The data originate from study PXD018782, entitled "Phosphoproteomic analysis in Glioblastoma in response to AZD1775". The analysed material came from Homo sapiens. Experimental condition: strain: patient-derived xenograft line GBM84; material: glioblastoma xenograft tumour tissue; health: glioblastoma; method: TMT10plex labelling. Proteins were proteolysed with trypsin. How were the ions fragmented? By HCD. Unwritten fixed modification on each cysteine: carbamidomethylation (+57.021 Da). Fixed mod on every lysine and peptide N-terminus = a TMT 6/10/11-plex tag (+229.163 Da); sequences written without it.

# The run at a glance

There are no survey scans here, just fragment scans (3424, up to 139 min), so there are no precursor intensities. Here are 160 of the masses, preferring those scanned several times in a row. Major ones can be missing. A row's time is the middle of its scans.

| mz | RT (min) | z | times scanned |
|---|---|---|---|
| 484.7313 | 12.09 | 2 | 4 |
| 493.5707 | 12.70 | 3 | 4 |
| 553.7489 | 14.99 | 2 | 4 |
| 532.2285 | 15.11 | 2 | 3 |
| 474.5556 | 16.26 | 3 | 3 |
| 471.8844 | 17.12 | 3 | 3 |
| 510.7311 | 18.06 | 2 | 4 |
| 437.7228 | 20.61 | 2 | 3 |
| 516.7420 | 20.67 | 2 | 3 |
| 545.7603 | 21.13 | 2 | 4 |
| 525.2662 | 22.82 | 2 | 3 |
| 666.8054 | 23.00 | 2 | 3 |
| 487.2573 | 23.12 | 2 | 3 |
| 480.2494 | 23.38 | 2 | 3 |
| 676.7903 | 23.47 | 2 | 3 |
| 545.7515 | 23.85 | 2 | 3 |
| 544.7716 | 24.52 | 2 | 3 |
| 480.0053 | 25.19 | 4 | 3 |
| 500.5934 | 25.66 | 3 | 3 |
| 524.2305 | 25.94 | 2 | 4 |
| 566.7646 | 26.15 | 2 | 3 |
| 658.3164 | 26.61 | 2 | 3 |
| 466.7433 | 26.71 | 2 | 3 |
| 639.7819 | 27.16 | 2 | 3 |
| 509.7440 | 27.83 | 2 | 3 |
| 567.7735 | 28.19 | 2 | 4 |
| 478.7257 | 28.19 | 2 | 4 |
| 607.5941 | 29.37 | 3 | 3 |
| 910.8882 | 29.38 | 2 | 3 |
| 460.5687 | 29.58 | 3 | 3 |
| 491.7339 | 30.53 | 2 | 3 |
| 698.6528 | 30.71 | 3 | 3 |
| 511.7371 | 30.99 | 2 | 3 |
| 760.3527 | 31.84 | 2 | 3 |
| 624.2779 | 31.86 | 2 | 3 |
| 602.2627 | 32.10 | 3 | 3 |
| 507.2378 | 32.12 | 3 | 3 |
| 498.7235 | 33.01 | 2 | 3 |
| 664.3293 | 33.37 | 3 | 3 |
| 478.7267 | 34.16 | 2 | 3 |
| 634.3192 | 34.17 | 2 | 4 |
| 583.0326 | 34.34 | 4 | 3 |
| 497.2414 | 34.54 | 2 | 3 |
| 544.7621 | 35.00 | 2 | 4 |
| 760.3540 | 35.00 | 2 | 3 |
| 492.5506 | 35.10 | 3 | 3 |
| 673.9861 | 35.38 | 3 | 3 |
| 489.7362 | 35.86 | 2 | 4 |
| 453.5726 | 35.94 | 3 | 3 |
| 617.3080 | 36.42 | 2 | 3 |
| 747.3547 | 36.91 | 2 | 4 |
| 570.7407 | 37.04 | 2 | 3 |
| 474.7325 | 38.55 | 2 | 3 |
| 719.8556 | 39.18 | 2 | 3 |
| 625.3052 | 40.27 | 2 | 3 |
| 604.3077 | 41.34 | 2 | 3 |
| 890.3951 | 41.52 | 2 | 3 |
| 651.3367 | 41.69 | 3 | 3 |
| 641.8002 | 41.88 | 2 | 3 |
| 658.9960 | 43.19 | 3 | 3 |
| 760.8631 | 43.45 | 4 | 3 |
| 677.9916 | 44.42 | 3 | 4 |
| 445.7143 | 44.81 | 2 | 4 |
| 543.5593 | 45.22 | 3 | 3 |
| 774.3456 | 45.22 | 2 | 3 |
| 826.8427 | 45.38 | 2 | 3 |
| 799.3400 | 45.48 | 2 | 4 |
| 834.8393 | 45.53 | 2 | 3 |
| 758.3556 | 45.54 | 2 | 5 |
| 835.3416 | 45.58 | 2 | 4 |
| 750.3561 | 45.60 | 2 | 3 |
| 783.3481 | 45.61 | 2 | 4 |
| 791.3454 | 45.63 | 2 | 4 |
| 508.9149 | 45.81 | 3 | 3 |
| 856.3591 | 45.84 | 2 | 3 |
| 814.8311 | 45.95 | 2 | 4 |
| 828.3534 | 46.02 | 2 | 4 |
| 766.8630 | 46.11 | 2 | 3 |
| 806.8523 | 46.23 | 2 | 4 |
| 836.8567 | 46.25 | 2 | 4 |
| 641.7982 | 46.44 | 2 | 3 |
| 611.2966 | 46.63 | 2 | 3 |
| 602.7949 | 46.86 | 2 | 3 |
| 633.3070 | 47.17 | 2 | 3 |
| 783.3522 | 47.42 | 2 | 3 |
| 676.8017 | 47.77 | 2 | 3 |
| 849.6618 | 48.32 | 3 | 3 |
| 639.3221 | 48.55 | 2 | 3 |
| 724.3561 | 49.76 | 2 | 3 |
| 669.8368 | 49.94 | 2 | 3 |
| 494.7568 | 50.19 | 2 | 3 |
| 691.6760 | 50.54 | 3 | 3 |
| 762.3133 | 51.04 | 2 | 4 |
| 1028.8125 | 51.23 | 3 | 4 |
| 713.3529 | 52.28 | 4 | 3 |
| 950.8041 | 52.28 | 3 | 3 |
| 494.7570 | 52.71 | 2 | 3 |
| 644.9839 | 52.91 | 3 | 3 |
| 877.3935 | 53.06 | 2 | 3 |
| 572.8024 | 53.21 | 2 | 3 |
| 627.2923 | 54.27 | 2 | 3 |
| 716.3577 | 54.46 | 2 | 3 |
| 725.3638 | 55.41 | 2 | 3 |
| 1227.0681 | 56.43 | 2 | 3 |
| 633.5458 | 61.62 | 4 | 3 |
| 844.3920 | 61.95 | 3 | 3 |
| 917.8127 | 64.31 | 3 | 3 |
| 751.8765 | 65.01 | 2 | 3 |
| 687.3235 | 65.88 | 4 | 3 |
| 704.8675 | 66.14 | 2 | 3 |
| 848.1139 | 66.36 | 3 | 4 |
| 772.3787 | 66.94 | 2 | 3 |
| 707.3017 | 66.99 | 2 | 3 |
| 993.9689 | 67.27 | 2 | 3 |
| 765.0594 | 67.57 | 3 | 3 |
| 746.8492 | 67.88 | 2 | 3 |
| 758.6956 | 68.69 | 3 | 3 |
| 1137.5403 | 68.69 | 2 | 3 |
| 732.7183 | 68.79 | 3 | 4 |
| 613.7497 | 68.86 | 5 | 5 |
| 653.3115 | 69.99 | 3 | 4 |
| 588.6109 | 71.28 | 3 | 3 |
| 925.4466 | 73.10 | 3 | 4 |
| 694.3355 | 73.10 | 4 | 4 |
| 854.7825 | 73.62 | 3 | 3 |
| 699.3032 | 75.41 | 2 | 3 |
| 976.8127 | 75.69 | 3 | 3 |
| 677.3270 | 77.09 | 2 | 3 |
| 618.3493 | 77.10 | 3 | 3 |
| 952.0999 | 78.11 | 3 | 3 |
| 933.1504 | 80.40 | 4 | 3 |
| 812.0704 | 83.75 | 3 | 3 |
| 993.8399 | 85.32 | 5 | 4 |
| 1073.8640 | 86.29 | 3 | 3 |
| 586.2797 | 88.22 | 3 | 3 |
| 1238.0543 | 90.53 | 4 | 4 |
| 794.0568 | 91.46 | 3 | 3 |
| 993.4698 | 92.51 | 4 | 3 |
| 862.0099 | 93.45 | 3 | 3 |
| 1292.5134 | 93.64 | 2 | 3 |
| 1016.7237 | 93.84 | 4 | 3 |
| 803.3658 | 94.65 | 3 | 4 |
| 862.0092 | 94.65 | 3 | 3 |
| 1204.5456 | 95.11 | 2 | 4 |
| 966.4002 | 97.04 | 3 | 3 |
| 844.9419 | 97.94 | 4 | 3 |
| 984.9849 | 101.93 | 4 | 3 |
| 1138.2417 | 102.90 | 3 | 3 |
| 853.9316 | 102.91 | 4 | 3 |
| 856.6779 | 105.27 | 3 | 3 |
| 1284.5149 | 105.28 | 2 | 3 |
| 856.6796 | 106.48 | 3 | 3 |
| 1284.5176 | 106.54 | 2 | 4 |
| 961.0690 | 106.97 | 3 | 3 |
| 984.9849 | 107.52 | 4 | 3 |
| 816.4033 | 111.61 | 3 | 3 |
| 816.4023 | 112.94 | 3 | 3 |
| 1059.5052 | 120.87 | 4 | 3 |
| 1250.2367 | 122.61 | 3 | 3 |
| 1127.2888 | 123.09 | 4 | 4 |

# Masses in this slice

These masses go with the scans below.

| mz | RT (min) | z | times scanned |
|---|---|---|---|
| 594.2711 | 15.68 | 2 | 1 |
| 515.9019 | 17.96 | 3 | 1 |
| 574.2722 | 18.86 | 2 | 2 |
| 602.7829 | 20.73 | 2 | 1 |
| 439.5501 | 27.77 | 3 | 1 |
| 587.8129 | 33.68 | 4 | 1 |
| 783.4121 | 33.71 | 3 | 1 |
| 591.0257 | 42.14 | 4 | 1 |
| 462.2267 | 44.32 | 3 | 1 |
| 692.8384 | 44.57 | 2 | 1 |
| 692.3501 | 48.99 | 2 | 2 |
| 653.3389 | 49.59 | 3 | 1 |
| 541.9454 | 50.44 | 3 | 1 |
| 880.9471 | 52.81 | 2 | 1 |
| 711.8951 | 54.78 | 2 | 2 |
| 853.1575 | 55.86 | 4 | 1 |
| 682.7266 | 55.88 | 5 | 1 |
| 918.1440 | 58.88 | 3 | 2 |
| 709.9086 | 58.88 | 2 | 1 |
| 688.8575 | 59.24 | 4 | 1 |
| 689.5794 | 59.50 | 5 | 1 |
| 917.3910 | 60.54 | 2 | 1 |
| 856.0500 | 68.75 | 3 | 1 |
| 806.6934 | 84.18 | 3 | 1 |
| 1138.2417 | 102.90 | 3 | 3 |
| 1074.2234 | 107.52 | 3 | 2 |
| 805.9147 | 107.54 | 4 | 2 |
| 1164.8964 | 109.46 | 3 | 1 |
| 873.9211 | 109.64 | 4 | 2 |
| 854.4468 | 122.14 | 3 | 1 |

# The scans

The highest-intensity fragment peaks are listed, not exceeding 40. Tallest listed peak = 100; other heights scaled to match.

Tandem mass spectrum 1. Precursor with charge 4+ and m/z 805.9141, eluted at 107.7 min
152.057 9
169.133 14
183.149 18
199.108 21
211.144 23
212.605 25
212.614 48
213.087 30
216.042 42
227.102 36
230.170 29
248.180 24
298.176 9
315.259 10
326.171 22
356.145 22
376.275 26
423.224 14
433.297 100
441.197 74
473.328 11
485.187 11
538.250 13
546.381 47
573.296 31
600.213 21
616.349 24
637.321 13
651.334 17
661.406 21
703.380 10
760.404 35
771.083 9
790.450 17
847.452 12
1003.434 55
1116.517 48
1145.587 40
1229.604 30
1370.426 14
Putative IDs:
1. LSADSGY[+79.9663]IIPLPDIDPVPEEEDLGK [secure]
Fragment assignments: {"183.15": "internal-IP-CO", "199.11": "internal-PE-CO", "211.14": "internal-IP", "213.09": "internal-PD", "216.04": "immonium Y(ph)", "227.10": "internal-PE", "230.17": "tag ion", "315.26": "a1", "326.17": "internal-LPD", "356.15": "internal-PEE", "376.28": "y1", "423.22": "internal-PLPD", "433.30": "y2", "441.20": "internal-PDID", "473.33": "a3", "485.19": "internal-PEEE", "538.25": "internal-PDIDP", "546.38": "y3", "573.30": "y8^2", "600.21": "internal-PEEED", "616.35": "b4", "637.32": "internal-PDIDPV", "651.33": "internal-PLPDID", "661.41": "y4", "703.38": "b5", "760.40": "b6", "790.45": "y5", "1003.43": "b7", "1116.52": "b8", "1145.59": "y8", "1229.60": "b9"}

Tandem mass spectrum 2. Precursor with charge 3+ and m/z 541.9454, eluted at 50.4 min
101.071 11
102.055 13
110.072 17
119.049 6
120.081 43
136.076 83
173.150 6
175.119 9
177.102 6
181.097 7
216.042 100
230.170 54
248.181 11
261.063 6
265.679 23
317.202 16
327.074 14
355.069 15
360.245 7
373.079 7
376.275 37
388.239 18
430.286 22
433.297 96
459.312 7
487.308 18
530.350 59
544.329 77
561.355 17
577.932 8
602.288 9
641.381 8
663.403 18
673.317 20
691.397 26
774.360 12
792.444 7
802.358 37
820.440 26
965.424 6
Putative IDs:
1. SAVGFEY[+79.9663]QGK [secure]
Fragment assignments: {"101.07": "immonium Q", "102.06": "immonium E", "120.08": "immonium F", "136.08": "immonium Y", "216.04": "immonium Y(ph)", "230.17": "tag ion", "317.20": "b1", "355.07": "internal-EY[+79.9663]-H2O", "360.25": "a2", "373.08": "internal-EY[+79.9663]", "376.28": "y1", "388.24": "b2", "433.30": "y2", "459.31": "a3", "487.31": "b3", "544.33": "b4", "561.36": "y3", "663.40": "a5", "691.40": "b5", "792.44": "a6", "820.44": "b6"}

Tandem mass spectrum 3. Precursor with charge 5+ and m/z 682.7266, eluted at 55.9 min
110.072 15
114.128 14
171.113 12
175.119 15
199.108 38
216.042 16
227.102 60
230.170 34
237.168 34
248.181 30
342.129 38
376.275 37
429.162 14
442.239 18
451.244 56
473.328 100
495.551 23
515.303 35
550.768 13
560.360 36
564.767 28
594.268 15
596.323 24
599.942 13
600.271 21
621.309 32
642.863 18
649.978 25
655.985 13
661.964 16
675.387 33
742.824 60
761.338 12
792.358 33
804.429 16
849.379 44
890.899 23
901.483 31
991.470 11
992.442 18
Putative IDs:
1. GPPDHEEHLY[+79.9663]VNTQGLDAPEPEDSPK [secure]
Fragment assignments: {"110.07": "immonium H", "171.11": "internal-GL", "199.11": "internal-PE-CO", "216.04": "immonium Y(ph)", "227.10": "internal-PE", "230.17": "tag ion", "237.17": "y2^2", "342.13": "internal-PED", "376.28": "y1", "429.16": "internal-PEDS", "442.24": "y6-H2O^2", "451.24": "y6^2", "473.33": "y2", "495.55": "b10^3", "560.36": "y3", "564.77": "b8^2", "596.32": "b4", "600.27": "b13^3", "621.31": "b9^2", "661.96": "b15^3", "675.39": "y4", "742.82": "b10^2", "792.36": "b11^2", "804.43": "y5", "849.38": "b12^2", "890.90": "b13-H2O^2", "901.48": "y6", "991.47": "b7", "992.44": "b15^2"}

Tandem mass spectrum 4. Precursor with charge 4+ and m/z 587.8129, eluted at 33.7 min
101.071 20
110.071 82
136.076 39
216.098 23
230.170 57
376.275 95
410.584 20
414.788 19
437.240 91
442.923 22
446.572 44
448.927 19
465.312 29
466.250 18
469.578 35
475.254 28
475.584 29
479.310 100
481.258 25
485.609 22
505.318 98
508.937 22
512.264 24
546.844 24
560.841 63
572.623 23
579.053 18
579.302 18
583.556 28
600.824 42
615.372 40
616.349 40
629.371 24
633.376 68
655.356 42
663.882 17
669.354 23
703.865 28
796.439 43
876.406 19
Putative IDs:
1. KLQEYHS[+79.9663]QYQEK [uncertain]
2. KLQEY[+79.9663]HSQYQEK [outside chance]
3. KLQEYHSQY[+79.9663]QEK [outside chance]
The fragments leave the site open.
Fragment assignments, taking the likeliest candidate: {"101.07": "immonium Q", "110.07": "immonium H", "136.08": "immonium Y", "230.17": "tag ion", "376.28": "y1", "414.79": "b3^2", "475.58": "b7^3", "479.31": "b4^2", "505.32": "y2", "560.84": "b5^2", "572.62": "b9^3", "583.56": "prec-NH3^4", "616.35": "y3-NH3", "629.37": "b6^2", "633.38": "y3", "663.88": "b7-H3PO4^2", "703.87": "b7-H2O^2", "796.44": "y4"}

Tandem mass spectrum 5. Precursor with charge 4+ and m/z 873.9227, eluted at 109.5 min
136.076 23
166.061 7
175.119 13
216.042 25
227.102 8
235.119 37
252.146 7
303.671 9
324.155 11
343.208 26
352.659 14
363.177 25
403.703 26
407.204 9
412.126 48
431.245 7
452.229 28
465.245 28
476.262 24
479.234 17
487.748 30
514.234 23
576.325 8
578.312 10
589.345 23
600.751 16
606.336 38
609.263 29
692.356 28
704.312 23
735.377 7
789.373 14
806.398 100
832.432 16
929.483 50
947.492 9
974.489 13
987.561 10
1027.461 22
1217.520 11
Putative IDs:
1. NSFNNPAY[+79.9663]YVLEGVPHQLLPPEPPS[+79.9663]PAR [probable]
Fragment assignments: {"136.08": "immonium Y", "175.12": "y1", "216.04": "immonium Y(ph)", "227.10": "internal-PE", "235.12": "internal-PH", "303.67": "y6-H3PO4^2", "324.16": "internal-PPE", "343.21": "y3", "352.66": "y6^2", "363.18": "internal-PHQ", "412.13": "internal-PAY[+79.9663]", "431.25": "b2", "465.25": "y9-H3PO4^2", "476.26": "internal-PHQL", "514.23": "y9^2", "578.31": "b3", "589.35": "internal-PHQLL", "606.34": "y6-H3PO4", "692.36": "b4", "704.31": "y6", "735.38": "y7-H3PO4", "789.37": "b5-NH3", "806.40": "b5", "832.43": "y8-H3PO4", "929.48": "y9-H3PO4", "974.49": "b7", "1027.46": "y9", "1217.52": "b8"}

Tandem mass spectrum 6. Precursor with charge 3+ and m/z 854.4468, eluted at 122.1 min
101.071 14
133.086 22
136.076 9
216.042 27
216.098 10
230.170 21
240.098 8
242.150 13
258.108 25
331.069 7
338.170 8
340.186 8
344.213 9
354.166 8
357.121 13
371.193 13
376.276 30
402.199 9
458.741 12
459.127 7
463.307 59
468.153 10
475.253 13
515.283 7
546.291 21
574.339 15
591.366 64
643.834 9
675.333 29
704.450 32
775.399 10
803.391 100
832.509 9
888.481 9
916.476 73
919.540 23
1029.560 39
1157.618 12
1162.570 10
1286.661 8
Putative IDs:
1. NMAEQIIQEIY[+79.9663]SQIQSK [probable]
Fragment assignments: {"101.07": "immonium Q", "136.08": "immonium Y", "216.04": "immonium Y(ph)", "216.10": "internal-SQ", "230.17": "tag ion", "240.10": "internal-EQ-H2O", "242.15": "internal-QI", "258.11": "internal-EQ", "331.07": "internal-Y[+79.9663]S", "344.21": "b1", "357.12": "internal-IY[+79.9663]", "371.19": "internal-EQI", "376.28": "y1", "459.13": "internal-Y[+79.9663]SQ", "463.31": "y2", "475.25": "b2", "546.29": "b3", "574.34": "y3-NH3", "591.37": "y3", "675.33": "b4", "704.45": "y4", "775.40": "a5", "803.39": "b5", "832.51": "y5", "888.48": "a6", "916.48": "b6", "919.54": "y6", "1029.56": "b7", "1157.62": "b8", "1162.57": "y7", "1286.66": "b9"}

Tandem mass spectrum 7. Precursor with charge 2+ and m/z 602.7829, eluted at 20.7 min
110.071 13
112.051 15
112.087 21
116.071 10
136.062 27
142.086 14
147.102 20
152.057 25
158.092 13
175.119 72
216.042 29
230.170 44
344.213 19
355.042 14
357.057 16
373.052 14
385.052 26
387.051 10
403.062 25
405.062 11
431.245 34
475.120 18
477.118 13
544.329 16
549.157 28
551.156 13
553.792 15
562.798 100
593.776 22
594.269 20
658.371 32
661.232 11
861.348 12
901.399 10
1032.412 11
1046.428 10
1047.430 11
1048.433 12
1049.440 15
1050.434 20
Putative IDs:
1. NSINY[+79.9663]ER [secure]
Fragment assignments: {"112.09": "immonium R-NH3", "158.09": "y1-NH3", "175.12": "y1", "216.04": "immonium Y(ph)", "230.17": "tag ion", "344.21": "b1", "431.25": "b2", "544.33": "b3", "553.79": "prec-H3PO4^2", "593.78": "prec-H2O^2", "594.27": "prec-NH3^2", "658.37": "b4", "661.23": "y4", "861.35": "y6", "901.40": "b5"}

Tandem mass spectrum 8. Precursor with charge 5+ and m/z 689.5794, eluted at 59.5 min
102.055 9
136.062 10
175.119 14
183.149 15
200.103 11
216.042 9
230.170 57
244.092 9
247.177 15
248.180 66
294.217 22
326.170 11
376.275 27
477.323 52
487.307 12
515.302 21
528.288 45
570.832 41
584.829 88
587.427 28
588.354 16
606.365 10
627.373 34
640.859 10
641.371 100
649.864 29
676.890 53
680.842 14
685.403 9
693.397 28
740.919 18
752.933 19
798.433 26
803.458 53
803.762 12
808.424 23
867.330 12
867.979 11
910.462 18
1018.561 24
Putative IDs:
1. KPY[+79.9663]QLIAQDNETEKPIDSETK [secure]
Fragment assignments: {"102.06": "immonium E", "200.10": "internal-AQ", "216.04": "immonium Y(ph)", "230.17": "tag ion", "244.09": "internal-QD", "294.22": "b1^2", "326.17": "internal-PID", "376.28": "y1", "477.32": "y2", "487.31": "internal-EK", "528.29": "b4^2", "584.83": "b5^2", "587.43": "b1", "588.35": "y3-H2O", "606.37": "y3", "641.37": "b6^2", "676.89": "b7^2", "685.40": "internal-TEKP", "693.40": "y4", "740.92": "b8^2", "752.93": "y9^2", "798.43": "b9^2", "803.46": "y10^2", "808.42": "y5", "867.98": "y11^2", "1018.56": "y7"}

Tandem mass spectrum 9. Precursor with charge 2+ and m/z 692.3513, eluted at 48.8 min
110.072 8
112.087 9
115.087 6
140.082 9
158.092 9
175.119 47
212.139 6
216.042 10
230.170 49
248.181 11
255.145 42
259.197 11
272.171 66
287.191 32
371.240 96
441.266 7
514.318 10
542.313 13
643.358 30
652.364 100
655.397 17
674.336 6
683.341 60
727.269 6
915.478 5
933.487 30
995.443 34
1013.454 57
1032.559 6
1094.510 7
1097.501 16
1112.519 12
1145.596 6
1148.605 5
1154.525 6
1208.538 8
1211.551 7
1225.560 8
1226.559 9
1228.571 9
Putative IDs:
1. GPGTLY[+79.9663]DVPR [secure]
Fragment assignments: {"112.09": "immonium R-NH3", "158.09": "y1-NH3", "175.12": "y1", "216.04": "immonium Y(ph)", "230.17": "tag ion", "255.15": "y2-NH3", "259.20": "a1", "272.17": "y2", "287.19": "b1", "371.24": "y3", "441.27": "b3", "514.32": "a4", "542.31": "b4", "643.36": "prec-H3PO4^2", "655.40": "b5", "683.34": "prec-H2O^2", "727.27": "internal-PGTLY[+79.9663]D", "995.44": "b7-H2O", "1013.45": "b7", "1094.51": "b8-H2O", "1097.50": "y9", "1112.52": "b8"}

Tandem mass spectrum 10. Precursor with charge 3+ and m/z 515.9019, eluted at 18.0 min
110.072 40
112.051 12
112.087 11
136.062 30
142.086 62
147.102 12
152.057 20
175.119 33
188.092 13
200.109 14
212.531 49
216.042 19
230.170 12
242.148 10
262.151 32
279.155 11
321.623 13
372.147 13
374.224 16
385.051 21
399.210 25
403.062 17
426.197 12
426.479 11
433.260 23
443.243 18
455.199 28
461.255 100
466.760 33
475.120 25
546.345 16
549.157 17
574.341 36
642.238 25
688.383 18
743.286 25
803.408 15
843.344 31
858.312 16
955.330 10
Putative IDs:
1. GSSLNDTY[+79.9663]HSR [secure]
Fragment assignments: {"110.07": "immonium H", "112.09": "immonium R-NH3", "175.12": "y1", "200.11": "y3^2", "216.04": "immonium Y(ph)", "230.17": "tag ion", "262.15": "y2", "321.62": "y4^2", "372.15": "y5^2", "374.22": "b2", "399.21": "y3", "433.26": "a3", "443.24": "b3-H2O", "461.26": "b3", "546.35": "a4", "574.34": "b4", "642.24": "y4", "688.38": "b5", "743.29": "y5", "803.41": "b6", "858.31": "y6", "955.33": "y7-NH3"}

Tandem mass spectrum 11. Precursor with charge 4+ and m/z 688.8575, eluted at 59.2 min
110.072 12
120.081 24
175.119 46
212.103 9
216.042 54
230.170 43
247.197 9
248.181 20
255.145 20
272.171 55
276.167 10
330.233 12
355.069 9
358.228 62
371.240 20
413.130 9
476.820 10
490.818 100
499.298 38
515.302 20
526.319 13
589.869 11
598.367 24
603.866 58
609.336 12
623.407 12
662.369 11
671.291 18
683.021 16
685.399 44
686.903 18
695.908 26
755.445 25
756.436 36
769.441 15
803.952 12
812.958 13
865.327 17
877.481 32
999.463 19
Putative IDs:
1. QPAPKPEPSFSEY[+79.9663]ASVQVPR [secure]
Fragment assignments: {"120.08": "immonium F", "175.12": "y1", "216.04": "immonium Y(ph)", "230.17": "tag ion", "255.15": "y2-NH3", "272.17": "y2", "330.23": "a1", "358.23": "b1", "371.24": "y3", "490.82": "b5^2", "499.30": "y4", "526.32": "b3", "598.37": "y5", "603.87": "b7^2", "623.41": "internal-PAPK", "685.40": "y6", "686.90": "b9-H2O^2", "695.91": "b9^2", "756.44": "y7", "769.44": "b10^2", "803.95": "b11-H2O^2", "812.96": "b11^2", "877.48": "b12^2", "999.46": "y8"}

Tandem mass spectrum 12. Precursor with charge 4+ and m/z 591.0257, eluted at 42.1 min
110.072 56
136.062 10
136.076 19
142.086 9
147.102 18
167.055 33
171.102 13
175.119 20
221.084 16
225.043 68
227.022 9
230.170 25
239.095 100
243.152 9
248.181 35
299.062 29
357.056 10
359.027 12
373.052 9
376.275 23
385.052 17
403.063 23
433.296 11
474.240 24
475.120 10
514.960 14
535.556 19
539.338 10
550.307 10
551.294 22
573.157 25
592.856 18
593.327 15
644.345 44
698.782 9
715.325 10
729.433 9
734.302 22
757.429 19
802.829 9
Putative IDs:
1. EDLGLHAY[+79.9663]RCEDCGK [secure]
Fragment assignments: {"110.07": "immonium H", "136.08": "immonium Y", "230.17": "tag ion", "376.28": "y1", "433.30": "y2", "474.24": "b2", "535.56": "y10^3", "593.33": "y3", "644.35": "b4", "698.78": "y8^2", "729.43": "a5", "734.30": "y9^2", "757.43": "b5", "802.83": "y10^2"}

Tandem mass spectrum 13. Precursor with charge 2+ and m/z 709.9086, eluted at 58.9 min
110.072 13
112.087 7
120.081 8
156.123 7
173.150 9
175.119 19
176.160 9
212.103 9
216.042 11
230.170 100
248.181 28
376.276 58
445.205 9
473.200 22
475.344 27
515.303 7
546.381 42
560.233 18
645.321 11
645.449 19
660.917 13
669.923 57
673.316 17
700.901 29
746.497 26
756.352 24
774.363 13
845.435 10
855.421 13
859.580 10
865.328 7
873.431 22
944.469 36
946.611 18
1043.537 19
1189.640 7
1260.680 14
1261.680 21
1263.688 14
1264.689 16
Putative IDs:
1. Y[+79.9663]SLTVAVK [secure]
Fragment assignments: {"216.04": "immonium Y(ph)", "230.17": "tag ion", "376.28": "y1", "445.21": "a1", "473.20": "b1", "475.34": "y2", "546.38": "y3", "560.23": "b2", "645.32": "a3", "645.45": "y4", "660.92": "prec-H3PO4^2", "673.32": "b3", "700.90": "prec-H2O^2", "746.50": "y5", "756.35": "b4-H2O", "774.36": "b4", "845.44": "a5", "855.42": "b5-H2O", "859.58": "y6", "873.43": "b5", "944.47": "b6", "946.61": "y7", "1043.54": "b7"}

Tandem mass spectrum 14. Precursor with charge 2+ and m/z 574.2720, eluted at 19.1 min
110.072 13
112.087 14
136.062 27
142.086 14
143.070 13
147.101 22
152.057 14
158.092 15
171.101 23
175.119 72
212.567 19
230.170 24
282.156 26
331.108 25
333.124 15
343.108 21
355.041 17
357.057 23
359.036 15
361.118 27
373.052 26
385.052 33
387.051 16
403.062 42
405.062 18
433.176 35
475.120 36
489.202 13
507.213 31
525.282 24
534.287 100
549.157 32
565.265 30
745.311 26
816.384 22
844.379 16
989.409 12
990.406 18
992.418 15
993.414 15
Putative IDs:
1. GY[+79.9663]ASGVER [probable]
Fragment assignments: {"112.09": "immonium R-NH3", "158.09": "y1-NH3", "175.12": "y1", "230.17": "tag ion", "525.28": "prec-H3PO4^2", "565.27": "prec-H2O^2", "745.31": "b5", "816.38": "a6", "844.38": "b6"}

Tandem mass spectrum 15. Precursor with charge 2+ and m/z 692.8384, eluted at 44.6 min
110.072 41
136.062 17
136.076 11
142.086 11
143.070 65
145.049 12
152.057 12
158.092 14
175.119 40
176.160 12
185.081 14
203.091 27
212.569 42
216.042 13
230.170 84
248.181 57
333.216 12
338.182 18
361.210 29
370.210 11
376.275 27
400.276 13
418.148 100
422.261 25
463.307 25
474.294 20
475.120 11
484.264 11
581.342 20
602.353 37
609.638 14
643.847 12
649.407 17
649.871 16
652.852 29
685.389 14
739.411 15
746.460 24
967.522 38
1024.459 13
Putative IDs:
1. MLQHIDY[+79.9663]R [secure]
Fragment assignments: {"110.07": "immonium H", "136.08": "immonium Y", "158.09": "y1-NH3", "175.12": "y1", "216.04": "immonium Y(ph)", "230.17": "tag ion", "333.22": "a1", "361.21": "b1", "370.21": "b4^2", "418.15": "y2", "474.29": "b2", "484.26": "b6^2", "602.35": "b3", "643.85": "prec-H3PO4^2", "739.41": "b4", "967.52": "b6", "1024.46": "y7"}

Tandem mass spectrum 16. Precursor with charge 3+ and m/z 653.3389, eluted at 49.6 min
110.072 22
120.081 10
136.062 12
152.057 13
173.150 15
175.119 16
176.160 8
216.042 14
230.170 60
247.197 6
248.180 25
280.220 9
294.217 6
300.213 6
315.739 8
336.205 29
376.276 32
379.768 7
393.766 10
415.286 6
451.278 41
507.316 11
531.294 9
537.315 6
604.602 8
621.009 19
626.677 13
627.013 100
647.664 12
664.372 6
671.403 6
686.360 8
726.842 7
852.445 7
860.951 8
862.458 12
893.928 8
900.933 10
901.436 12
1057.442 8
Putative IDs:
1. KAQDCY[+79.9663]FMK [probable]
Fragment assignments: {"120.08": "immonium F", "216.04": "immonium Y(ph)", "230.17": "tag ion", "294.22": "b1^2", "376.28": "y1", "393.77": "b3^2", "451.28": "b4^2", "507.32": "y2", "531.29": "b5^2", "647.66": "prec-NH3^3", "1057.44": "y5"}

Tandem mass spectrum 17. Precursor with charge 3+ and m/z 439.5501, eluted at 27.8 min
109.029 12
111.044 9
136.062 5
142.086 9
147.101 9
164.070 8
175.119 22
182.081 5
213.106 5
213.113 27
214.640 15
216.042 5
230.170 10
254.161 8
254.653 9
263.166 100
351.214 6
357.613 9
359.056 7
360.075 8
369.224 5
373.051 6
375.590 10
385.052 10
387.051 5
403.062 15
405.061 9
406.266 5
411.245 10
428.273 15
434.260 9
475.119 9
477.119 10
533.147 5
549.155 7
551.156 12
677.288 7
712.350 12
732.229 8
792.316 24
Putative IDs:
1. GFY[+79.9663]DPPRR [secure]
Fragment assignments: {"175.12": "y1", "214.64": "y3^2", "216.04": "immonium Y(ph)", "230.17": "tag ion", "254.16": "internal-PR", "254.65": "y4-NH3^2", "263.17": "y4^2", "351.21": "internal-PPR", "406.27": "a2", "411.25": "y3-NH3", "428.27": "y3", "434.26": "b2", "677.29": "b3", "792.32": "b4"}

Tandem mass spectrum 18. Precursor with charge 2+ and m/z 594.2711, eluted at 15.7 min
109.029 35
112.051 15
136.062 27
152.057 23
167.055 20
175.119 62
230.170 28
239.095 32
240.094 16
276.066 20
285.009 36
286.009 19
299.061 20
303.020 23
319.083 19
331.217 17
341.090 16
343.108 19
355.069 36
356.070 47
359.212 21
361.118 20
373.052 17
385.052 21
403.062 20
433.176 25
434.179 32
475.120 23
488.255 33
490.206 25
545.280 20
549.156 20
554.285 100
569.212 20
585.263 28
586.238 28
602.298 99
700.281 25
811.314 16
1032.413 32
Putative IDs:
1. EENPY[+79.9663]AR [secure]
Fragment assignments: {"175.12": "y1", "230.17": "tag ion", "331.22": "a1", "359.21": "b1", "488.26": "b2", "545.28": "prec-H3PO4^2", "569.21": "y4-NH3", "585.26": "prec-H2O^2", "586.24": "y4", "602.30": "b3", "700.28": "y5", "811.31": "y6-H2O"}

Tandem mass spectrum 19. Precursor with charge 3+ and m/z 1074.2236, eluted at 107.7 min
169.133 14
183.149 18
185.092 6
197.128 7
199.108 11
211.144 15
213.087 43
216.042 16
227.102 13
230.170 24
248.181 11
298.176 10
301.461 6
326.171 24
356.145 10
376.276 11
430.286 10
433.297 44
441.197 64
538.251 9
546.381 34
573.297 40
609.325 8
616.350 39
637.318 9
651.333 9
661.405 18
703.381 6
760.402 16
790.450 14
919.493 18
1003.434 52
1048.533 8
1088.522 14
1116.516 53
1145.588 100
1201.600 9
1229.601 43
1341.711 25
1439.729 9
The same neutral mass as scan 1, at another charge and at about the same time. Recurring here: that scan's b9, y1, y2, y3, y4, y5, y8 and y8^2.
Putative IDs:
1. LSADSGY[+79.9663]IIPLPDIDPVPEEEDLGK [probable]
Fragment assignments: {"169.13": "internal-PV-CO", "183.15": "internal-IP-CO", "185.09": "internal-PD-CO", "197.13": "internal-PV", "199.11": "internal-PE-CO", "211.14": "internal-IP", "213.09": "internal-PD", "216.04": "immonium Y(ph)", "227.10": "internal-PE", "230.17": "tag ion", "326.17": "internal-LPD", "356.15": "internal-PEE", "376.28": "y1", "430.29": "b2", "433.30": "y2", "441.20": "internal-PDID", "538.25": "internal-PDIDP", "546.38": "y3", "573.30": "y8^2", "616.35": "b4", "637.32": "internal-PDIDPV", "651.33": "internal-PLPDID", "661.41": "y4", "703.38": "b5", "760.40": "b6", "790.45": "y5", "919.49": "y6", "1003.43": "b7", "1048.53": "y7", "1088.52": "a8", "1116.52": "b8", "1145.59": "y8", "1201.60": "a9", "1229.60": "b9", "1341.71": "y10", "1439.73": "b11"}

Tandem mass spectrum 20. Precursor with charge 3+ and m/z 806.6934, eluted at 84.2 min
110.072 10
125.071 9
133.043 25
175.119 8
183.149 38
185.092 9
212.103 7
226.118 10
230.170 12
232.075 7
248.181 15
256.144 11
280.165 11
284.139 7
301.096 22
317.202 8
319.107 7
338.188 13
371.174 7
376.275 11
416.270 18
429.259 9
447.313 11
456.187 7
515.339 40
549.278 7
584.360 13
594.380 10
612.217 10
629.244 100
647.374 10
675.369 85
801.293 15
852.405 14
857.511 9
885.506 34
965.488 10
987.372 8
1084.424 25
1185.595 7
Putative IDs:
1. SVVCPICASMPWGDPNY[+79.9663]R [secure]
Fragment assignments: {"133.04": "immonium C(cam)", "175.12": "y1", "212.10": "internal-PN", "230.17": "tag ion", "232.08": "internal-CA", "256.14": "internal-PW-CO", "284.14": "internal-PW", "301.10": "internal-CAS-H2O", "317.20": "b1", "319.11": "internal-CAS", "371.17": "internal-CPI", "416.27": "b2", "456.19": "internal-PWGD", "515.34": "b3", "612.22": "y4-NH3", "629.24": "y4", "647.37": "a4", "675.37": "b4", "801.29": "y6", "857.51": "a6", "885.51": "b6", "987.37": "y7", "1084.42": "y8", "1185.60": "b9-H2O"}

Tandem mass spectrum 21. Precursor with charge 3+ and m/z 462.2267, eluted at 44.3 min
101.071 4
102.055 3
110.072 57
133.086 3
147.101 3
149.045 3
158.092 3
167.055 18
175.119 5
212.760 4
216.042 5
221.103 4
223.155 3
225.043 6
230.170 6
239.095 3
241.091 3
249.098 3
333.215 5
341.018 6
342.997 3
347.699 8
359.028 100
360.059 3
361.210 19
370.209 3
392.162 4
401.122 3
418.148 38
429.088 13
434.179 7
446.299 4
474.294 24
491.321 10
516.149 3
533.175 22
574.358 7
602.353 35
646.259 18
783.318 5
Same neutral mass as scan 15, in a different charge state and at about the same time. The peaks in common include scan 15's b1, b2, b3, b4^2, y1 and y2.
Putative IDs:
1. MLQHIDY[+79.9663]R [secure]
Fragment assignments: {"101.07": "immonium Q", "110.07": "immonium H", "158.09": "y1-NH3", "175.12": "y1", "216.04": "immonium Y(ph)", "230.17": "tag ion", "333.22": "a1", "361.21": "b1", "370.21": "b4^2", "392.16": "y5^2", "401.12": "y2-NH3", "418.15": "y2", "446.30": "a2", "474.29": "b2", "516.15": "y3-NH3", "533.18": "y3", "574.36": "a3", "602.35": "b3", "646.26": "y4", "783.32": "y5"}

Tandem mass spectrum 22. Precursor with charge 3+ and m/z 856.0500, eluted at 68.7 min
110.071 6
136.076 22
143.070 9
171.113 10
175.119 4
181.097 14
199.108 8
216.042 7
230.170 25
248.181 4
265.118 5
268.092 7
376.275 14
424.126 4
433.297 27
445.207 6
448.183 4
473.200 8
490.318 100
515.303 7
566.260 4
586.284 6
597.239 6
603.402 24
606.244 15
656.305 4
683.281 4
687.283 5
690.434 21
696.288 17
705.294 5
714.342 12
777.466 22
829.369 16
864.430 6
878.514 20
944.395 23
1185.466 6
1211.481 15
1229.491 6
Putative IDs:
1. Y[+79.9663]LQDDTS[+79.9663]DPTYTSSLGGK [uncertain]
2. Y[+79.9663]LQDDT[+79.9663]SDPTYTSSLGGK [outside chance]
3. Y[+79.9663]LQDDTSDPTY[+79.9663]TSSLGGK [outside chance]
The fragments leave the site open.
Fragment assignments, taking the likeliest candidate: {"136.08": "immonium Y", "171.11": "internal-LG", "181.10": "internal-PT-H2O", "199.11": "internal-PT", "216.04": "immonium Y(ph)", "230.17": "tag ion", "265.12": "internal-TY", "376.28": "y1", "433.30": "y2", "445.21": "a1", "473.20": "b1", "490.32": "y3", "586.28": "b2", "603.40": "y4", "690.43": "y5", "714.34": "b3", "777.47": "y6", "829.37": "b4", "878.51": "y7", "944.40": "b5", "1229.49": "b8-H3PO4"}

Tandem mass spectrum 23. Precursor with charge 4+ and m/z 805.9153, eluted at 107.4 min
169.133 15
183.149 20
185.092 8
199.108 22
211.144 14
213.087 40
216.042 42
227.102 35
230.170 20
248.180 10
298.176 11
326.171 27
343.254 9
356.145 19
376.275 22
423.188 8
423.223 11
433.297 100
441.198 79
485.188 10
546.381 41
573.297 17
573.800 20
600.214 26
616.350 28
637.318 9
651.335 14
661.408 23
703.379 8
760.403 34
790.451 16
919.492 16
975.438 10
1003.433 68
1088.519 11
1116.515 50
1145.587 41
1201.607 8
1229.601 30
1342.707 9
The same precursor as scan 1 and at about the same time. Recurring here: scan 1's b9, y1, y2, y3, y4, y5, y8 and y8^2.
Putative IDs:
1. LSADSGY[+79.9663]IIPLPDIDPVPEEEDLGK [secure]
Fragment assignments: {"183.15": "internal-IP-CO", "185.09": "internal-PD-CO", "199.11": "internal-PE-CO", "211.14": "internal-IP", "213.09": "internal-PD", "216.04": "immonium Y(ph)", "227.10": "internal-PE", "230.17": "tag ion", "326.17": "internal-LPD", "343.25": "b1", "356.15": "internal-PEE", "376.28": "y1", "423.22": "internal-PLPD", "433.30": "y2", "441.20": "internal-PDID", "485.19": "internal-PEEE", "546.38": "y3", "573.30": "y8^2", "573.80": "y8^2 isotope", "600.21": "internal-PEEED", "616.35": "b4", "637.32": "internal-PDIDPV", "651.34": "internal-PLPDID", "661.41": "y4", "703.38": "b5", "760.40": "b6", "790.45": "y5", "919.49": "y6", "975.44": "a7", "1003.43": "b7", "1088.52": "a8", "1116.52": "b8", "1145.59": "y8", "1201.61": "a9", "1229.60": "b9"}

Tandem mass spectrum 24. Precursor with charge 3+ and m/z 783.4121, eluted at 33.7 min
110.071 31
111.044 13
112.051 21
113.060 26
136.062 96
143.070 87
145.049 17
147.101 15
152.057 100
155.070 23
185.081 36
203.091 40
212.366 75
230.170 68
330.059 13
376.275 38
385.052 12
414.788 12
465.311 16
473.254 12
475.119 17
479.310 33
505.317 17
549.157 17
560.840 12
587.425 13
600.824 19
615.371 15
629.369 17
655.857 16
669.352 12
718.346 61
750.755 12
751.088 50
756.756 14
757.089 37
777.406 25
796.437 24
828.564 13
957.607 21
Putative IDs:
1. KLQEY[+79.9663]HSQYQEK [favoured]
2. KLQEYHS[+79.9663]QYQEK [outside chance]
3. KLQEYHSQY[+79.9663]QEK [outside chance]
The fragments leave the site open.
Fragment assignments, taking the likeliest candidate: {"110.07": "immonium H", "230.17": "tag ion", "376.28": "y1", "414.79": "b3^2", "479.31": "b4^2", "505.32": "y2", "587.43": "b1", "600.82": "b5^2", "669.35": "b6^2", "750.76": "prec-H3PO4^3", "777.41": "prec-H2O^3", "796.44": "y4", "828.56": "b3", "957.61": "b4"}

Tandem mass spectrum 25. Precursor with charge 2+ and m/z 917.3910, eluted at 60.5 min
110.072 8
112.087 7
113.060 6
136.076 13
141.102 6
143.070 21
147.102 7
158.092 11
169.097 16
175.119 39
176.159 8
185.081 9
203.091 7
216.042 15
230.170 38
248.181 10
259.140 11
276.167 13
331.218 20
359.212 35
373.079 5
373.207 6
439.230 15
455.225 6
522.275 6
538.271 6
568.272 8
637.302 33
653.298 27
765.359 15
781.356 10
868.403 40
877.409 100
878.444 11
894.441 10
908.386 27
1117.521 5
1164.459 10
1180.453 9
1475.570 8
Putative IDs:
1. EDYTRY[+79.9663]NQLS[+79.9663]R [favoured]
2. EYDTRY[+79.9663]NQLS[+79.9663]R [outside chance]
Two adjacent residues could be the other way round.
Fragment assignments, taking the likeliest candidate: {"112.09": "immonium R-NH3", "136.08": "immonium Y", "158.09": "y1-NH3", "175.12": "y1", "216.04": "immonium Y(ph)", "230.17": "tag ion", "331.22": "a1", "359.21": "b1", "637.30": "b3", "868.40": "prec-H3PO4^2", "908.39": "prec-H2O^2", "1180.45": "y8-NH3", "1475.57": "y10"}

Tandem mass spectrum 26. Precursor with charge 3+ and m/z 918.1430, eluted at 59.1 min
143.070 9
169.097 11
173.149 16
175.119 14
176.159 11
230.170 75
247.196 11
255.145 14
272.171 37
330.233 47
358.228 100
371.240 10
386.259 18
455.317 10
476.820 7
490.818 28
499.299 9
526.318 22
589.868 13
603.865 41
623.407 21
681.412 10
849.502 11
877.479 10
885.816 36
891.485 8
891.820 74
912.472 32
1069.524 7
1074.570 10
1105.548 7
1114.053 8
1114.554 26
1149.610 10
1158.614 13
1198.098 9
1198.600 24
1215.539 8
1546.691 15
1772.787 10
Same neutral mass as scan 11, at another charge and at about the same time. The peaks in common include that scan's b3, b5^2, b7^2, b12^2, y1, y2, y3 and y4.
Putative IDs:
1. QPAPKPEPSFSEY[+79.9663]ASVQVPR [secure]
Fragment assignments: {"169.10": "internal-PA", "175.12": "y1", "230.17": "tag ion", "255.15": "y2-NH3", "272.17": "y2", "330.23": "a1", "358.23": "b1", "371.24": "y3", "455.32": "internal-PK", "490.82": "b5^2", "499.30": "y4", "526.32": "b3", "603.87": "b7^2", "623.41": "internal-PAPK", "681.41": "internal-PKPE", "849.50": "internal-PAPKPE", "877.48": "b12^2", "912.47": "prec-NH3^3", "1069.52": "b15-NH3^2", "1105.55": "y17-NH3^2", "1114.05": "y17^2", "1198.10": "y19^2", "1198.60": "y19^2 isotope", "1215.54": "y10", "1546.69": "y13", "1772.79": "y15"}

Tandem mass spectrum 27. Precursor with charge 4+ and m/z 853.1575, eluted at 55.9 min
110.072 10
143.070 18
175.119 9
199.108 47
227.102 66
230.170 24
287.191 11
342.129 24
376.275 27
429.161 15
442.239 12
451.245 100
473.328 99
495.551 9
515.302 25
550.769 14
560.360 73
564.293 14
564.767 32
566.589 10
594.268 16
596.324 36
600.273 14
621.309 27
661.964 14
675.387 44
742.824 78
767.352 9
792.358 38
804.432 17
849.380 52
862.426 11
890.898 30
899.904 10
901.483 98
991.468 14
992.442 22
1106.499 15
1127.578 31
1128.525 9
The same neutral mass as scan 3, in a different charge state and at about the same time. The peaks in common include scan 3's b15^3, y1, y2, y3, y4, y5, y6 and y6^2.
Putative IDs:
1. GPPDHEEHLY[+79.9663]VNTQGLDAPEPEDSPK [secure]
Fragment assignments: {"110.07": "immonium H", "199.11": "internal-PE-CO", "227.10": "internal-PE", "230.17": "tag ion", "287.19": "b1", "342.13": "internal-PED", "376.28": "y1", "429.16": "internal-PEDS", "442.24": "y6-H2O^2", "451.25": "y6^2", "473.33": "y2", "495.55": "b10^3", "560.36": "y3", "564.29": "y8^2", "564.77": "b8^2", "566.59": "b12^3", "596.32": "b4", "600.27": "b13^3", "621.31": "b9^2", "661.96": "b15^3", "675.39": "y4", "742.82": "b10^2", "792.36": "b11^2", "804.43": "y5", "849.38": "b12^2", "862.43": "b6", "890.90": "b13-H2O^2", "899.90": "b13^2", "901.48": "y6", "991.47": "b7", "992.44": "b15^2", "1106.50": "b17^2", "1127.58": "y8", "1128.53": "b8"}

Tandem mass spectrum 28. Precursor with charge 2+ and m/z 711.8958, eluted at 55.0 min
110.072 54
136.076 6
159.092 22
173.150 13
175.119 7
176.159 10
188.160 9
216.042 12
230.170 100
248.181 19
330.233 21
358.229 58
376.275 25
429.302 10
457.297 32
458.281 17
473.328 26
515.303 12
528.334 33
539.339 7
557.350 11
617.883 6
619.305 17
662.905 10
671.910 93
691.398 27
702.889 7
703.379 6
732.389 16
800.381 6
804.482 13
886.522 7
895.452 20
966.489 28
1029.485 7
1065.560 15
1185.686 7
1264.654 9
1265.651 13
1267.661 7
Putative IDs:
1. QVAYIY[+79.9663]K [secure]
Fragment assignments: {"136.08": "immonium Y", "216.04": "immonium Y(ph)", "230.17": "tag ion", "330.23": "a1", "358.23": "b1", "376.28": "y1", "429.30": "a2", "457.30": "b2", "528.33": "b3", "619.31": "y2", "662.91": "prec-H3PO4^2", "691.40": "b4", "702.89": "prec-H2O^2", "703.38": "prec-NH3^2", "732.39": "y3", "804.48": "b5", "895.45": "y4", "966.49": "y5", "1065.56": "y6"}

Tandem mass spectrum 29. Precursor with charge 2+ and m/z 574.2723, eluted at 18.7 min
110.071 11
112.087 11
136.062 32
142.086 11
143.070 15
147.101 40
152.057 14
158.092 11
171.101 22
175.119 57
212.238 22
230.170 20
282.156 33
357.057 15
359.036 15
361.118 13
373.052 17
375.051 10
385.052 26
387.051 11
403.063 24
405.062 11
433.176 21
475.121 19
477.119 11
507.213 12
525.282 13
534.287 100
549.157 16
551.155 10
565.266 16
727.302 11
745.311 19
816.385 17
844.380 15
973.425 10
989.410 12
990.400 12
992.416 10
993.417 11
Same precursor as scan 14 and at about the same time. The peaks in common include scan 14's b5, b6 and y1.
Putative IDs:
1. GY[+79.9663]ASGVER [probable]
Fragment assignments: {"112.09": "immonium R-NH3", "158.09": "y1-NH3", "175.12": "y1", "230.17": "tag ion", "525.28": "prec-H3PO4^2", "565.27": "prec-H2O^2", "727.30": "b5-H2O", "745.31": "b5", "816.39": "a6", "844.38": "b6", "973.43": "b7"}

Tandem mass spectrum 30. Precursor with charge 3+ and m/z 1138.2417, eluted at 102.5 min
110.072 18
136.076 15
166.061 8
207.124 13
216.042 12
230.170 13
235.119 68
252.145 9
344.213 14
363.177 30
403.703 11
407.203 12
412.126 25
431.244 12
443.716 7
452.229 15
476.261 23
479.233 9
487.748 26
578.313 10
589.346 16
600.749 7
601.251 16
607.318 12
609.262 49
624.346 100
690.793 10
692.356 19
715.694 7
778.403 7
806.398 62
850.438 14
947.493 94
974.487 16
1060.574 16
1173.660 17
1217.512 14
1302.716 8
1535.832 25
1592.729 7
Against scan 5, this peptide measures about 79.96 Da lighter. Recurring here: scan 5's b2, b3, b4, b5, b7 and b8. Shifted by that mass: scan 5's y6 to 624.35, y9 to 947.49.
Putative IDs:
1. NSFNNPAY[+79.9663]YVLEGVPHQLLPPEPPSPAR [secure]
Fragment assignments: {"110.07": "immonium H", "136.08": "immonium Y", "207.12": "internal-PH-CO", "216.04": "immonium Y(ph)", "230.17": "tag ion", "235.12": "internal-PH", "344.21": "b1", "363.18": "internal-PHQ", "412.13": "internal-PAY[+79.9663]", "431.24": "b2", "476.26": "internal-PHQL", "578.31": "b3", "589.35": "internal-PHQLL", "607.32": "y6-NH3", "624.35": "y6", "692.36": "b4", "778.40": "a5", "806.40": "b5", "850.44": "y8", "947.49": "y9", "974.49": "b7", "1060.57": "y10", "1173.66": "y11", "1217.51": "b8", "1535.83": "y14", "1592.73": "b11"}

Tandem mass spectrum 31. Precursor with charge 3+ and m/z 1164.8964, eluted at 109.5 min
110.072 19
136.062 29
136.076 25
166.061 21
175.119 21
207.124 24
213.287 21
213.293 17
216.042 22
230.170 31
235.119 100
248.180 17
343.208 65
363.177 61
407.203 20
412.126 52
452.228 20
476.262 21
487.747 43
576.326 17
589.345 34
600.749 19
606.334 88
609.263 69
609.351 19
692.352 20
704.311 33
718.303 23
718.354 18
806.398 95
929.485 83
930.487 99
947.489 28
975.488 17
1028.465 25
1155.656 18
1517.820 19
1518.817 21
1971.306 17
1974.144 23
The same neutral mass as scan 5, at another charge and at about the same time. Recurring here: that scan's b4, b5, y1, y3 and y6.
Putative IDs:
1. NSFNNPAY[+79.9663]YVLEGVPHQLLPPEPPS[+79.9663]PAR [probable]
2. NSFNNPAYY[+79.9663]VLEGVPHQLLPPEPPS[+79.9663]PAR [outside chance]
The fragments leave the site open.
Fragment assignments, taking the likeliest candidate: {"110.07": "immonium H", "136.08": "immonium Y", "175.12": "y1", "216.04": "immonium Y(ph)", "230.17": "tag ion", "343.21": "y3", "363.18": "internal-PHQ", "412.13": "internal-PAY[+79.9663]", "476.26": "internal-PHQL", "589.35": "internal-PHQLL", "606.33": "y6-H3PO4", "692.35": "b4", "704.31": "y6", "806.40": "b5", "929.49": "y9-H3PO4", "1155.66": "y11-H3PO4", "1517.82": "y14-H3PO4", "1518.82": "y14-H3PO4 isotope"}

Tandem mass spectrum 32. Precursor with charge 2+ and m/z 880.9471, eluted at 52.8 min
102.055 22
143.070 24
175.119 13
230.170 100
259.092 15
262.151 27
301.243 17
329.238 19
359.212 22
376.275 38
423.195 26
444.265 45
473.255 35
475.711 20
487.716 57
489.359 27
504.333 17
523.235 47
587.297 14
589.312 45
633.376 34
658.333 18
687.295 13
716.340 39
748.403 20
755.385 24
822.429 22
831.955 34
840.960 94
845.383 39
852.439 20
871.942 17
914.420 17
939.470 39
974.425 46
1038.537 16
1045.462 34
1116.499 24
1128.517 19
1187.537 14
Putative IDs:
1. VDY[+79.9663]VQVDEQK [secure]
Fragment assignments: {"102.06": "immonium E", "230.17": "tag ion", "301.24": "a1", "329.24": "b1", "376.28": "y1", "444.27": "b2", "504.33": "y2", "633.38": "y3", "687.30": "b3", "748.40": "y4", "831.96": "prec-H3PO4^2", "871.94": "prec-H2O^2", "914.42": "b5", "1128.52": "b7"}

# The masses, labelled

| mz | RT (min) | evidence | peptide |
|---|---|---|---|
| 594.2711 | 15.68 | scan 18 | EENPY[+79.9663]AR |
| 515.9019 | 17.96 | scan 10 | GSSLNDTY[+79.9663]HSR |
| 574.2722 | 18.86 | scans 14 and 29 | GY[+79.9663]ASGVER |
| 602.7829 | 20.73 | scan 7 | NSINY[+79.9663]ER |
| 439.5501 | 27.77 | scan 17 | GFY[+79.9663]DPPRR |
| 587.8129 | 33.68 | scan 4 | KLQEYHS[+79.9663]QYQEK (site uncertain) |
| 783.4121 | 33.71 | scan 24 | KLQEY[+79.9663]HSQYQEK (site uncertain) |
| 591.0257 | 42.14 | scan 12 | EDLGLHAY[+79.9663]RCEDCGK |
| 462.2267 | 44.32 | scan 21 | MLQHIDY[+79.9663]R |
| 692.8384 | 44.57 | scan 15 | MLQHIDY[+79.9663]R |
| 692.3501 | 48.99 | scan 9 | GPGTLY[+79.9663]DVPR |
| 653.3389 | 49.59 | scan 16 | KAQDCY[+79.9663]FMK |
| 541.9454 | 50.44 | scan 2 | SAVGFEY[+79.9663]QGK |
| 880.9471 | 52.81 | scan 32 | VDY[+79.9663]VQVDEQK |
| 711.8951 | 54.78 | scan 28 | QVAYIY[+79.9663]K |
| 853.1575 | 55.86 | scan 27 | GPPDHEEHLY[+79.9663]VNTQGLDAPEPEDSPK |
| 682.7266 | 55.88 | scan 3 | GPPDHEEHLY[+79.9663]VNTQGLDAPEPEDSPK |
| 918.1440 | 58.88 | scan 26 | QPAPKPEPSFSEY[+79.9663]ASVQVPR |
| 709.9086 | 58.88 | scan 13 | Y[+79.9663]SLTVAVK |
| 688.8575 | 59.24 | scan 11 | QPAPKPEPSFSEY[+79.9663]ASVQVPR |
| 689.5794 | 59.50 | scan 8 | KPY[+79.9663]QLIAQDNETEKPIDSETK |
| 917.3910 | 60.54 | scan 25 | EDYTRY[+79.9663]NQLS[+79.9663]R (uncertain) |
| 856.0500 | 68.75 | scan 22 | Y[+79.9663]LQDDTS[+79.9663]DPTYTSSLGGK (site uncertain) |
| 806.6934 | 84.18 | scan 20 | SVVCPICASMPWGDPNY[+79.9663]R |
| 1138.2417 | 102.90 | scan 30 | NSFNNPAY[+79.9663]YVLEGVPHQLLPPEPPSPAR |
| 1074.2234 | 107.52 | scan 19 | LSADSGY[+79.9663]IIPLPDIDPVPEEEDLGK |
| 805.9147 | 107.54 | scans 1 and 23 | LSADSGY[+79.9663]IIPLPDIDPVPEEEDLGK |
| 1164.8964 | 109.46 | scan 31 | NSFNNPAY[+79.9663]YVLEGVPHQLLPPEPPS[+79.9663]PAR (site uncertain) |
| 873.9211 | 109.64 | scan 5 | NSFNNPAY[+79.9663]YVLEGVPHQLLPPEPPS[+79.9663]PAR |
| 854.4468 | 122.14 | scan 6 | NMAEQIIQEIY[+79.9663]SQIQSK |